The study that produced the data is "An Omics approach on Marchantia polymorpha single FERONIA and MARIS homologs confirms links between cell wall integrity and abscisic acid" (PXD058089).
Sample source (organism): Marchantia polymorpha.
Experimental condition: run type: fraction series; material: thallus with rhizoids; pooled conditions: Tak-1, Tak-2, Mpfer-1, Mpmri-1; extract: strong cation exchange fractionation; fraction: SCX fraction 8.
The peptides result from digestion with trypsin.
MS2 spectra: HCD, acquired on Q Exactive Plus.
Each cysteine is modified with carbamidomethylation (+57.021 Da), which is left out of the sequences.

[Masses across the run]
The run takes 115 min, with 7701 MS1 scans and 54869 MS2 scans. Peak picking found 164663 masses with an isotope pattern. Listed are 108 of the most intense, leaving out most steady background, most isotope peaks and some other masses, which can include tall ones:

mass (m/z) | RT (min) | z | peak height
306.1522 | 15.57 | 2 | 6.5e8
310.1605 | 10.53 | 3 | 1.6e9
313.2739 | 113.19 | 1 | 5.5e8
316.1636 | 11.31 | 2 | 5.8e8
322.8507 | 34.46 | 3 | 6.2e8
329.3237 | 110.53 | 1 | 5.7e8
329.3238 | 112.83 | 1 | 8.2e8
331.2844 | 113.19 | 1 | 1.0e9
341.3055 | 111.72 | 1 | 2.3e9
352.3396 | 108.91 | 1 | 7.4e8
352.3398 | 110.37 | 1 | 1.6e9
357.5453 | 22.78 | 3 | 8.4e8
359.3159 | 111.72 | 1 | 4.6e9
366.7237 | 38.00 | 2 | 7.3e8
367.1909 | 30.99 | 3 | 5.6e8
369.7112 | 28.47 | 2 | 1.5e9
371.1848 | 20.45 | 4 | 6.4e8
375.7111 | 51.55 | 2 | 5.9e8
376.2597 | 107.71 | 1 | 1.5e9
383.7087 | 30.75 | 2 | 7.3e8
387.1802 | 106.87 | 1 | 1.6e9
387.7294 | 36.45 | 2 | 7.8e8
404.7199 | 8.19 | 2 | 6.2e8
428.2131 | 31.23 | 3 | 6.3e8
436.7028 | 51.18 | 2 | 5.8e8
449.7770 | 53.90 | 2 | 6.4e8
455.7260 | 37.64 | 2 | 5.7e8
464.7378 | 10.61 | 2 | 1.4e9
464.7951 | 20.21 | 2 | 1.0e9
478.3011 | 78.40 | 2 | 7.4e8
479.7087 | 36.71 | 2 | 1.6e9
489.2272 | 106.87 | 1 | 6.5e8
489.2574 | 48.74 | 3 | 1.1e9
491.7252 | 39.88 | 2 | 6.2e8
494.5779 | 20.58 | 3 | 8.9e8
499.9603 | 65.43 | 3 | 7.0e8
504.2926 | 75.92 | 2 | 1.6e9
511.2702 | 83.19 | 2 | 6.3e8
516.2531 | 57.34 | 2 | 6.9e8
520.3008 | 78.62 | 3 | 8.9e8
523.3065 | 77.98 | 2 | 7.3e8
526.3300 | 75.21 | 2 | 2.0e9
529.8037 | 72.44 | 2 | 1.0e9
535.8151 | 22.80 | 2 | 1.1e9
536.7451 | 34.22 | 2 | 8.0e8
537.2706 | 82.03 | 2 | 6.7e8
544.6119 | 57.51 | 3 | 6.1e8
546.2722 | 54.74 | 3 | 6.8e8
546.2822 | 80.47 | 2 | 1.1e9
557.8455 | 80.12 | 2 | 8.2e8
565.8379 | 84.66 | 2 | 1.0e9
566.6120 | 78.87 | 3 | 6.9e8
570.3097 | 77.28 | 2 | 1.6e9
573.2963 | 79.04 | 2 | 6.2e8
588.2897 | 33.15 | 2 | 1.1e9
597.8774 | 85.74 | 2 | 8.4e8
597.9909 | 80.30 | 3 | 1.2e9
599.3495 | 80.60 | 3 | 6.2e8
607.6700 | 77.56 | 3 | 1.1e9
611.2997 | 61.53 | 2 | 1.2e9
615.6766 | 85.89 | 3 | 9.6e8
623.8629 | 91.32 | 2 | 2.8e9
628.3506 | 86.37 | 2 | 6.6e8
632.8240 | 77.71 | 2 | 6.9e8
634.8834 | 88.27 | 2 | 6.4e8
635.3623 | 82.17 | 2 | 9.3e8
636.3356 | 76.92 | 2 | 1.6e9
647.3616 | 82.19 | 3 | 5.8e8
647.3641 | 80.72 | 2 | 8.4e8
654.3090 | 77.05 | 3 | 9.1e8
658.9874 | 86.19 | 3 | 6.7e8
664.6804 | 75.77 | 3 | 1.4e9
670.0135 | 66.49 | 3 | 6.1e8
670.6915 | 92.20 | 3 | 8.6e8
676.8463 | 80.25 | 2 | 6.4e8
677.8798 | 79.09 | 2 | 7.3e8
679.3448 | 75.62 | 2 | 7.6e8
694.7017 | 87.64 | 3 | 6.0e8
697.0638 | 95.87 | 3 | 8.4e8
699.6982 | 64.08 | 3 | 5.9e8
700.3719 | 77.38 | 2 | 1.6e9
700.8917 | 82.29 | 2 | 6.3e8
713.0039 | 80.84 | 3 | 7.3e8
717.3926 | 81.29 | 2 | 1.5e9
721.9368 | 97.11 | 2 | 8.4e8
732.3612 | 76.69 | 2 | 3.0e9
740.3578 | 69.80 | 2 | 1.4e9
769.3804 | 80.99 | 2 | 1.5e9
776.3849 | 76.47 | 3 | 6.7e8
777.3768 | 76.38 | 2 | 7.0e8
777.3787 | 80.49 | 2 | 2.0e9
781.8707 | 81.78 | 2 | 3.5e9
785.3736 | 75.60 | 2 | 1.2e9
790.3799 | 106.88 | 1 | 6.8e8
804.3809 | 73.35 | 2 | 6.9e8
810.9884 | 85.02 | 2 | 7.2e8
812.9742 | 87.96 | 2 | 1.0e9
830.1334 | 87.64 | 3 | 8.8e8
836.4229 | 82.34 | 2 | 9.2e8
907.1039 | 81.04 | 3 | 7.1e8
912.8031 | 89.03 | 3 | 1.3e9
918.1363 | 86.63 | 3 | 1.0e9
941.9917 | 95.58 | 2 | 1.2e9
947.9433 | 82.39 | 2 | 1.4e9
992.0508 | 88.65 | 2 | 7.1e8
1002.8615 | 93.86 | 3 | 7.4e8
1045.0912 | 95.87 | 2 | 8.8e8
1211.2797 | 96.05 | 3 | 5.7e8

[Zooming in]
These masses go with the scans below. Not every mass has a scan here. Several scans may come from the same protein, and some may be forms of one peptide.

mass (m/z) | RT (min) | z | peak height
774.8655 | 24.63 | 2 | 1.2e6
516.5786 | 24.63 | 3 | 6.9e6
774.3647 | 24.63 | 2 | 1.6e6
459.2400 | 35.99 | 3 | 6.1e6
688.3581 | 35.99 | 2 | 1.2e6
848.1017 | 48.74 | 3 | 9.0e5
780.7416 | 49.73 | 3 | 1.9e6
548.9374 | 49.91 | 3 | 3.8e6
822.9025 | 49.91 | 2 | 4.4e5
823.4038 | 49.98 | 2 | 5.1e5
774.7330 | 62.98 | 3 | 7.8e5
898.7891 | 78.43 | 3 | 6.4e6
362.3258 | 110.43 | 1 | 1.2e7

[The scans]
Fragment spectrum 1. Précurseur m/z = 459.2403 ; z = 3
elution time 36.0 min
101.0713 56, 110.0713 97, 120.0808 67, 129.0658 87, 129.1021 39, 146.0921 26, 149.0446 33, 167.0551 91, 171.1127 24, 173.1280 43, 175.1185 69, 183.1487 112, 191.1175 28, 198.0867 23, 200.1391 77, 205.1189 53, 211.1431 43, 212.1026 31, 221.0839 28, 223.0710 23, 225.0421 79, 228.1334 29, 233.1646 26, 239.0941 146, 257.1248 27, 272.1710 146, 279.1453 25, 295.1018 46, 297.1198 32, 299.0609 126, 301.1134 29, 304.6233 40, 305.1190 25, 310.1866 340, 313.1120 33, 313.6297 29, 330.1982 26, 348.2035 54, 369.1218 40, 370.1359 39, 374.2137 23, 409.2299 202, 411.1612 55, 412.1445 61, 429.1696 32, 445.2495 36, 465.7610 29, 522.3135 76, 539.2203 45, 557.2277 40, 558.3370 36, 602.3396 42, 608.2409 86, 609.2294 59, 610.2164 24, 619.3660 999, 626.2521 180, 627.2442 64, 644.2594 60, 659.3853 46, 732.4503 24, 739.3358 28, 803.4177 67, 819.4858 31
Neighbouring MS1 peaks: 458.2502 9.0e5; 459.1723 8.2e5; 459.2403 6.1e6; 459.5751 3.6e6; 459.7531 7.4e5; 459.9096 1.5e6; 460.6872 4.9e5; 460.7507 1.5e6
Best match: QQGDQSIPIHPR
ID confidence: 0.99
Source protein: RAF-like serine/threonine-protein kinase PRAF (PRAF, A0A2R6XIK6)
Annotated peaks: 175.1185 (y1) | 272.1710 (y2) | 409.2299 (y3) | 205.1189 (y3^2) | 522.3135 (y4) | 619.3660 (y5) | 310.1866 (y5^2) | 732.4503 (y6) | 819.4858 (y7) | 257.1248 (b2) | 429.1696 (b4) | 557.2277 (b5) | 644.2594 (b6) | 602.3396 (y5-NH3) | 465.7610 (y8-NH3^2) | 297.1198 (b3-NH3) | 411.1612 (b4-H2O) | 412.1445 (b4-NH3) | 539.2203 (b5-H2O) | 626.2521 (b6-H2O) | 739.3358 (b7-H2O) | 101.0713 (a1) | 183.1487 (int IP-CO) | 211.1431 (int IP) | 301.1134 (int QGD) | 348.2035 (int PIH) | 110.0713 (imm(H))

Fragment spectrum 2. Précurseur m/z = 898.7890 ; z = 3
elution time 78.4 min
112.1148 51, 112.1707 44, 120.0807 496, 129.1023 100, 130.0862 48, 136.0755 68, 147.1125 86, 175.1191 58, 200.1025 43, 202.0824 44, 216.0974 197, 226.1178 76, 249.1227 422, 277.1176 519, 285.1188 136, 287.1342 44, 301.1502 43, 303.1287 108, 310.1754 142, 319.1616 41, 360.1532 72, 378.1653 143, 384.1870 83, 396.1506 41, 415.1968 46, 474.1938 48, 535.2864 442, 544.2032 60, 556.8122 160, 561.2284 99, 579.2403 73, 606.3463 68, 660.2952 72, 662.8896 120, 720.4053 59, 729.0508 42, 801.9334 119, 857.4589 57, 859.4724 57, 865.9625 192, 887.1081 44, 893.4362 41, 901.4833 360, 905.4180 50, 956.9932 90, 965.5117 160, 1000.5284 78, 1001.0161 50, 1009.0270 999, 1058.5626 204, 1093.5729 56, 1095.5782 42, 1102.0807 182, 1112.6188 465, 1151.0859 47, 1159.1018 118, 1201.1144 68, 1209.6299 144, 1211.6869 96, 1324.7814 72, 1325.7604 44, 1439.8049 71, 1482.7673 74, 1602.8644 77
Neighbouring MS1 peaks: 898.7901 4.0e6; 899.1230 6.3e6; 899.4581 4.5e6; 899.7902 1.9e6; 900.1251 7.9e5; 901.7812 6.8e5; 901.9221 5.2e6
Best match: FETNSVSQAQYDLVPRPQVPQYK
ID confidence: 0.99
Source protein: RAF-like serine/threonine-protein kinase PRAF (PRAF, A0A2R6XIK6)
Annotated peaks: 147.1125 (y1) | 310.1754 (y2) | 535.2864 (y4) | 859.4724 (y7) | 1112.6188 (y9) | 556.8122 (y9^2) | 1211.6869 (y10) | 606.3463 (y10^2) | 1324.7814 (y11) | 662.8896 (y11^2) | 1439.8049 (y12) | 720.4053 (y12^2) | 1602.8644 (y13) | 801.9334 (y13^2) | 865.9625 (y14^2) | 901.4833 (y15^2) | 965.5117 (y16^2) | 1009.0270 (y17^2) | 1058.5626 (y18^2) | 1102.0807 (y19^2) | 1159.1018 (y20^2) | 1209.6299 (y21^2) | 277.1176 (b2) | 378.1653 (b3) | 579.2403 (b5) | 129.1023 (y1-H2O) | 130.0862 (y1-NH3) | 857.4589 (y14-NH3^2) | 956.9932 (y16-NH3^2) | 1093.5729 (y19-NH3^2) | 1201.1144 (y21-NH3^2) | 360.1532 (b3-H2O) | 474.1938 (b4-H2O) | 561.2284 (b5-H2O) | 660.2952 (b6-H2O) | 249.1227 (a2) | 200.1025 (int QA) | 202.0824 (int NS) | 216.0974 (int TN) | 226.1178 (int PQ) | 285.1188 (int TNS-H2O) | 287.1342 (int SQA) | 301.1502 (int NSV) | 303.1287 (int TNS) | 120.0807 (imm(F)) | 136.0755 (imm(Y))

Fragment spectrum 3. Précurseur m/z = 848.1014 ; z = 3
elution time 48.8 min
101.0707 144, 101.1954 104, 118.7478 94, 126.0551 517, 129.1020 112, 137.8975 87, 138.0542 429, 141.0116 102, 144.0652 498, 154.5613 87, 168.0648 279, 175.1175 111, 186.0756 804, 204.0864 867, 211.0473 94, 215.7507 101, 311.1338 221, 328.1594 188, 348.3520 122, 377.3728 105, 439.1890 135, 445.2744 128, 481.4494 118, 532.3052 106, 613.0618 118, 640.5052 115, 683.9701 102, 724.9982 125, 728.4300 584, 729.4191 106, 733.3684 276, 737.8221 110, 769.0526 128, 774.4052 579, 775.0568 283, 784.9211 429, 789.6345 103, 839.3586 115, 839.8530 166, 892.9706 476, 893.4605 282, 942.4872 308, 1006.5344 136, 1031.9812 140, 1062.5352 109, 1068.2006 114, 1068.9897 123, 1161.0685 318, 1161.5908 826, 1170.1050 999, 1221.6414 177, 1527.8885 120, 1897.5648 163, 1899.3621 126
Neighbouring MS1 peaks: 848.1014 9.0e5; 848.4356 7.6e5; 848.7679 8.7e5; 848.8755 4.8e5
Best match: QAQQVSEPLHHEQVPVSGQLK and O-linked sugar of composition HexNAc1 (+203.079 Da), position not fixed by the fragments
ID confidence: 0.90
Source protein: RAF-like serine/threonine-protein kinase PRAF (PRAF, A0A2R6XIK6)
Annotated peaks: 445.2744 (y4) | 532.3052 (y5) | 728.4300 (y7) | 1221.6414 (y11) | 784.9211 (y14^2) | 892.9706 (y16^2) | 942.4872 (y17^2) | 1006.5344 (y18^2) | 328.1594 (b3) | 129.1020 (y1-H2O) | 311.1338 (b3-NH3) | 439.1890 (b4-NH3) | 1031.9812 (b19-NH3^2) | 101.0707 (a1) | 138.0542 (oxonium HexNAc fragment) | 144.0652 (oxonium HexNAc fragment) | 168.0648 (oxonium HexNAc-2H2O) | 186.0756 (oxonium HexNAc-H2O) | 204.0864 (oxonium HexNAc) | 1170.1050 (Y0^2)

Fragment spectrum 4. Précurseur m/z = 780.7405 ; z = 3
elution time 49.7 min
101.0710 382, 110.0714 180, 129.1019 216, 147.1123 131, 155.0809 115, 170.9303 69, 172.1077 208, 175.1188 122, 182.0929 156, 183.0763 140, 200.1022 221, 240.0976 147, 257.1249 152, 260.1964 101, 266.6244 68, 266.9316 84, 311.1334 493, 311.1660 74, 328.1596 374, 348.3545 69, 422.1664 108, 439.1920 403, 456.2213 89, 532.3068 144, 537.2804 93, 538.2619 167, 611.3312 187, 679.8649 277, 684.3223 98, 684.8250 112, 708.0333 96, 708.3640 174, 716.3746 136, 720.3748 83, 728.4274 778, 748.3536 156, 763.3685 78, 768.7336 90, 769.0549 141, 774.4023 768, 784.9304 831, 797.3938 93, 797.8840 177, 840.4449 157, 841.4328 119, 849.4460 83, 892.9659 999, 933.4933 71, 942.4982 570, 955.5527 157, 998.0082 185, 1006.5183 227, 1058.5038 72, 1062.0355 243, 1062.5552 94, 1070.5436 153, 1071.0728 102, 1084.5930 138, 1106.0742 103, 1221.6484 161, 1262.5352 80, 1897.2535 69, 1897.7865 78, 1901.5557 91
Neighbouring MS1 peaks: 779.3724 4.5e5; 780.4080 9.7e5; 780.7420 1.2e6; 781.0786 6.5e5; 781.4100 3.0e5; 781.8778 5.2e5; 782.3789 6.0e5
Best match: QAQQVSEPLHHEQVPVSGQLK at M+1
ID confidence: 0.99
Source protein: RAF-like serine/threonine-protein kinase PRAF (PRAF, A0A2R6XIK6)
Annotated peaks: 147.1123 (y1) | 260.1964 (y2) | 532.3068 (y5) | 728.4274 (y7) | 955.5527 (y9) | 1084.5930 (y10) | 1221.6484 (y11) | 611.3312 (y11^2) | 679.8649 (y12^2) | 784.9304 (y14^2) | 849.4460 (y15^2) | 892.9659 (y16^2) | 942.4982 (y17^2) | 1006.5183 (y18^2) | 1070.5436 (y19^2) | 1106.0742 (y20^2) | 200.1022 (b2) | 328.1596 (b3) | 456.2213 (b4) | 129.1019 (y1-H2O) | 840.4449 (y15-H2O^2) | 933.4933 (y17-H2O^2) | 998.0082 (y18-NH3^2) | 1062.0355 (y19-NH3^2) | 182.0929 (b2-H2O) | 183.0763 (b2-NH3) | 311.1334 (b3-NH3) | 439.1920 (b4-NH3) | 537.2804 (b5-H2O) | 538.2619 (b5-NH3) | 684.3223 (b12-NH3^2) | 748.3536 (b13-NH3^2) | 797.3938 (b14-H2O^2) | 797.8840 (b14-NH3^2) | 101.0710 (a1) | 172.1077 (a2) | 774.4023 (precursor-H2O^3) | 257.1249 (int QQ) | 110.0714 (imm(H)) | 684.8250 (b12-NH3^2 13C)

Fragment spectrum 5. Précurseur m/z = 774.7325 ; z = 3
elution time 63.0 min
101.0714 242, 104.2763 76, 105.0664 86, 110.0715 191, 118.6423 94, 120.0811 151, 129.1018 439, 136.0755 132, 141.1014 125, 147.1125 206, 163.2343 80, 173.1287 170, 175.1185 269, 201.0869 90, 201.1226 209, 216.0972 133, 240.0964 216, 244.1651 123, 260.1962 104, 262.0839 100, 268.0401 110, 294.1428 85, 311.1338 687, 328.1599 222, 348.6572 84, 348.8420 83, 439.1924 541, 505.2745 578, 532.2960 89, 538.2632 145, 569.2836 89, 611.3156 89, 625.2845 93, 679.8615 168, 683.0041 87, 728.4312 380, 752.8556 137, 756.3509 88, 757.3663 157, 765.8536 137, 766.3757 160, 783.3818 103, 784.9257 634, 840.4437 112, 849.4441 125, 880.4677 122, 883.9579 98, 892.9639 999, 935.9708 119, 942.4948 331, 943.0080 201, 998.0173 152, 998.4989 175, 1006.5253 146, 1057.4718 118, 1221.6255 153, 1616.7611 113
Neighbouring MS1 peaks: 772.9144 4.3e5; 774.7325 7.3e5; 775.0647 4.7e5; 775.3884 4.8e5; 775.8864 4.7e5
Best match: [Gln->pyro-Glu]-QAQQVSEPLHHEQVPVSGQLK
ID confidence: 0.90
Source protein: RAF-like serine/threonine-protein kinase PRAF (PRAF, A0A2R6XIK6)
Annotated peaks: 147.1125 (y1) | 260.1962 (y2) | 728.4312 (y7) | 679.8615 (y12^2) | 784.9257 (y14^2) | 849.4441 (y15^2) | 892.9639 (y16^2) | 942.4948 (y17^2) | 1006.5253 (y18^2) | 311.1338 (b3) | 439.1924 (b4) | 538.2632 (b5) | 625.2845 (b6) | 129.1018 (y1-H2O) | 840.4437 (y15-H2O^2) | 883.9579 (y16-H2O^2) | 998.0173 (y18-NH3^2) | 328.1599 (int AQQ) | 101.0714 (imm(Q)) | 110.0715 (imm(H))

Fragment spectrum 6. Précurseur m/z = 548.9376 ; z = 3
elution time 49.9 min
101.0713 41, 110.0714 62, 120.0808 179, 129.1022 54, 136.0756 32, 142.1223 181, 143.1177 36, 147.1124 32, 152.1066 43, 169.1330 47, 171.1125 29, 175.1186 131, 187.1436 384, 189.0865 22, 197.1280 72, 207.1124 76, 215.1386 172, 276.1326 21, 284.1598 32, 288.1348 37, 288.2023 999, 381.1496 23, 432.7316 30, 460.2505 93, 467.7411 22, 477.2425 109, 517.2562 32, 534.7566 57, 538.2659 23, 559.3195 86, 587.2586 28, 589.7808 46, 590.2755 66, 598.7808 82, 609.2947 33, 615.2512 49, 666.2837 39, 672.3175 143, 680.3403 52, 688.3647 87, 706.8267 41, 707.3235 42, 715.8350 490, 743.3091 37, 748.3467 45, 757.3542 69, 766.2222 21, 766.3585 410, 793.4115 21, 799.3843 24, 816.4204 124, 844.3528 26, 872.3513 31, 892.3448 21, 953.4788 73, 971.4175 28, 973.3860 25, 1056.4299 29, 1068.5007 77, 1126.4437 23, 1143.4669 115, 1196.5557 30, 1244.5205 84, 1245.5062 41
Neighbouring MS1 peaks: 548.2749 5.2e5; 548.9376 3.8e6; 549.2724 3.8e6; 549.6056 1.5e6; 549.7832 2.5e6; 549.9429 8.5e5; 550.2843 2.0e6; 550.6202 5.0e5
Best match: ITSFQDHQEVGDIR
ID confidence: 0.99
Source protein: RAF-like serine/threonine-protein kinase PRAF (PRAF, A0A2R6XIK6)
Annotated peaks: 175.1186 (y1) | 288.2023 (y2) | 460.2505 (y4) | 559.3195 (y5) | 688.3647 (y6) | 816.4204 (y7) | 953.4788 (y8) | 477.2425 (y8^2) | 1068.5007 (y9) | 534.7566 (y9^2) | 1196.5557 (y10) | 598.7808 (y10^2) | 672.3175 (y11^2) | 715.8350 (y12^2) | 766.3585 (y13^2) | 215.1386 (b2) | 589.7808 (y10-H2O^2) | 590.2755 (y10-NH3^2) | 706.8267 (y12-H2O^2) | 707.3235 (y12-NH3^2) | 757.3542 (y13-H2O^2) | 197.1280 (b2-H2O) | 284.1598 (b3-H2O) | 187.1436 (a2) | 189.0865 (int TS) | 276.1326 (int FQ) | 381.1496 (int QDH) | 101.0713 (imm(Q)) | 110.0714 (imm(H)) | 120.0808 (imm(F))

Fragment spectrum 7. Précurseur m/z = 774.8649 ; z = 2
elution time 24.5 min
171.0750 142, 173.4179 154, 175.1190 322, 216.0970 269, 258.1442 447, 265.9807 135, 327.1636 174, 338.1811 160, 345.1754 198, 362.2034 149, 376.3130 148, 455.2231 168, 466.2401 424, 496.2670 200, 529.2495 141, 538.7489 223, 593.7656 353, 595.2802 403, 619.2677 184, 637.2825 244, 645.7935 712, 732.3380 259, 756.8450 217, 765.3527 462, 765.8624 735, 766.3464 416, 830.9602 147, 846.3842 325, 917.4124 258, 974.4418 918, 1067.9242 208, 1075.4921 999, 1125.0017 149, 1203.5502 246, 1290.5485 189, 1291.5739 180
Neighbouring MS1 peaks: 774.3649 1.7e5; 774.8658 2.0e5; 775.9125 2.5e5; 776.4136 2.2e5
Best match: SGLSQTGANHEGAYR at M+1
ID confidence: 0.99
Source protein: RAF-like serine/threonine-protein kinase PRAF (PRAF, A0A2R6XIK6)
Annotated peaks: 175.1190 (y1) | 338.1811 (y2) | 466.2401 (y4) | 595.2802 (y5) | 732.3380 (y6) | 846.3842 (y7) | 917.4124 (y8) | 974.4418 (y9) | 1075.4921 (y10) | 1203.5502 (y11) | 645.7935 (y12^2) | 258.1442 (b3) | 345.1754 (b4) | 529.2495 (y10-H2O^2) | 593.7656 (y11-NH3^2) | 637.2825 (y12-NH3^2) | 327.1636 (b4-H2O) | 455.2231 (b5-H2O) | 765.3527 (precursor-H2O^2) | 216.0970 (int SQ)

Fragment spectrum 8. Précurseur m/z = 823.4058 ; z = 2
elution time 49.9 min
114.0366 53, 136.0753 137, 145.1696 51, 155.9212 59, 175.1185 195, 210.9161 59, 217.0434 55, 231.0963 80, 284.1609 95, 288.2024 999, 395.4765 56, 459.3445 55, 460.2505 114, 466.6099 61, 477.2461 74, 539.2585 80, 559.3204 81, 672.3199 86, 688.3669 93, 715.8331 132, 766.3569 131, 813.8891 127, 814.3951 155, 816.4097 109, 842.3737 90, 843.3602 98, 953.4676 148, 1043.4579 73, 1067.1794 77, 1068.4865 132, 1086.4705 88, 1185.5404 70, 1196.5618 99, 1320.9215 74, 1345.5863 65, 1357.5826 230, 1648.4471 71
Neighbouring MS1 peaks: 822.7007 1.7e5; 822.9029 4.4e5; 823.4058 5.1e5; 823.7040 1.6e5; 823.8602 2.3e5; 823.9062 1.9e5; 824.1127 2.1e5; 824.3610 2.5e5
Best match: ITSFQDHQEVGDIR at M+1
ID confidence: 0.99
Source protein: RAF-like serine/threonine-protein kinase PRAF (PRAF, A0A2R6XIK6)
Annotated peaks: 175.1185 (y1) | 288.2024 (y2) | 460.2505 (y4) | 559.3204 (y5) | 688.3669 (y6) | 816.4097 (y7) | 953.4676 (y8) | 477.2461 (y8^2) | 1068.4865 (y9) | 1196.5618 (y10) | 672.3199 (y11^2) | 715.8331 (y12^2) | 766.3569 (y13^2) | 1086.4705 (b9) | 1185.5404 (b10) | 1357.5826 (b12) | 284.1609 (b3-H2O) | 813.8891 (precursor-H2O^2) | 814.3951 (precursor-NH3^2)

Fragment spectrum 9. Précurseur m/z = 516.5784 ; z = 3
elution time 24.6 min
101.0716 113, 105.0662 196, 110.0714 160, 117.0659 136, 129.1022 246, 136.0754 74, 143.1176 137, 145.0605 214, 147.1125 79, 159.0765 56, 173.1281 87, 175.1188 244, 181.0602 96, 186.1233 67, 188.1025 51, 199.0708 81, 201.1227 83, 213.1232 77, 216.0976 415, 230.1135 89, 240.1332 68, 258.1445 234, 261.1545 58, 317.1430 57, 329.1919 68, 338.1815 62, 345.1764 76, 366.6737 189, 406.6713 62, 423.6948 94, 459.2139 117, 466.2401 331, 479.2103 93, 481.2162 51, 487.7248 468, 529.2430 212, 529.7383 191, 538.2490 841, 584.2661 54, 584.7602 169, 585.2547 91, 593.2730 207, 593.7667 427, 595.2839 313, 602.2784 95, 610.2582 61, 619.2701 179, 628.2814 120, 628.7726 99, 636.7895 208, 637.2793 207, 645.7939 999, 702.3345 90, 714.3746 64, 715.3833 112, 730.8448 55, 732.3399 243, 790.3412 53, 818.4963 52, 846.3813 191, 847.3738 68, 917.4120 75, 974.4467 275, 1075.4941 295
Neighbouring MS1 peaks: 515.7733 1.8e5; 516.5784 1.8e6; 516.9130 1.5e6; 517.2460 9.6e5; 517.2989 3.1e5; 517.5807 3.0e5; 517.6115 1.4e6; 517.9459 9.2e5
Best match: SGLSQTGANHEGAYR
ID confidence: 0.99
Source protein: RAF-like serine/threonine-protein kinase PRAF (PRAF, A0A2R6XIK6)
Annotated peaks: 175.1188 (y1) | 338.1815 (y2) | 466.2401 (y4) | 595.2839 (y5) | 732.3399 (y6) | 366.6737 (y6^2) | 846.3813 (y7) | 423.6948 (y7^2) | 917.4120 (y8) | 459.2139 (y8^2) | 974.4467 (y9) | 487.7248 (y9^2) | 1075.4941 (y10) | 538.2490 (y10^2) | 602.2784 (y11^2) | 645.7939 (y12^2) | 730.8448 (y14^2) | 145.0605 (b2) | 258.1445 (b3) | 345.1764 (b4) | 702.3345 (b8) | 479.2103 (y9-NH3^2) | 529.2430 (y10-H2O^2) | 529.7383 (y10-NH3^2) | 593.2730 (y11-H2O^2) | 593.7667 (y11-NH3^2) | 636.7895 (y12-H2O^2) | 637.2793 (y12-NH3^2) | 240.1332 (b3-H2O) | 117.0659 (a2) | 159.0765 (int TG) | 173.1281 (int LS-CO) | 188.1025 (int SQ-CO) | 201.1227 (int LS) | 216.0976 (int SQ) | 230.1135 (int QT) | 317.1430 (int SQT) | 101.0716 (imm(Q)) | 110.0714 (imm(H)) | 136.0754 (imm(Y))

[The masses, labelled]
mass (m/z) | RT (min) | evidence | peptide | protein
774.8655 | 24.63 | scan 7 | SGLSQTGANHEGAYR at M+1 | PRAF
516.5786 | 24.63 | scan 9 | SGLSQTGANHEGAYR | PRAF
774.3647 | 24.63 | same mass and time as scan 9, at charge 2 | SGLSQTGANHEGAYR | PRAF
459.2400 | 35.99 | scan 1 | QQGDQSIPIHPR | PRAF
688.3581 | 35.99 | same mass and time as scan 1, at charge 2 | QQGDQSIPIHPR | PRAF
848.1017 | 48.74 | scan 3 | QAQQVSEPLHHEQVPVSGQLK with O-linked sugar of composition HexNAc1 (+203.079 Da); the site is not settled | PRAF
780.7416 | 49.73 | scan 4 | QAQQVSEPLHHEQVPVSGQLK at M+1 | PRAF
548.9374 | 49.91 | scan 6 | ITSFQDHQEVGDIR | PRAF
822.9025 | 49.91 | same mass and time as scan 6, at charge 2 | ITSFQDHQEVGDIR | PRAF
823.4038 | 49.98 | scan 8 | ITSFQDHQEVGDIR at M+1 | PRAF
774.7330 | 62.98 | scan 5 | [Gln->pyro-Glu]-QAQQVSEPLHHEQVPVSGQLK | PRAF
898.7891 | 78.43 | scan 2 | FETNSVSQAQYDLVPRPQVPQYK | PRAF
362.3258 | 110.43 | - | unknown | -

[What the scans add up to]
- Scans 1, 2, 3, 4, 5, 6, 7, 8 and 9: 5 peptides of RAF-like serine/threonine-protein kinase PRAF (PRAF, A0A2R6XIK6). These scans cover residues 588-602, 725-768, 777-790 and 826-837 of its 1680 residues.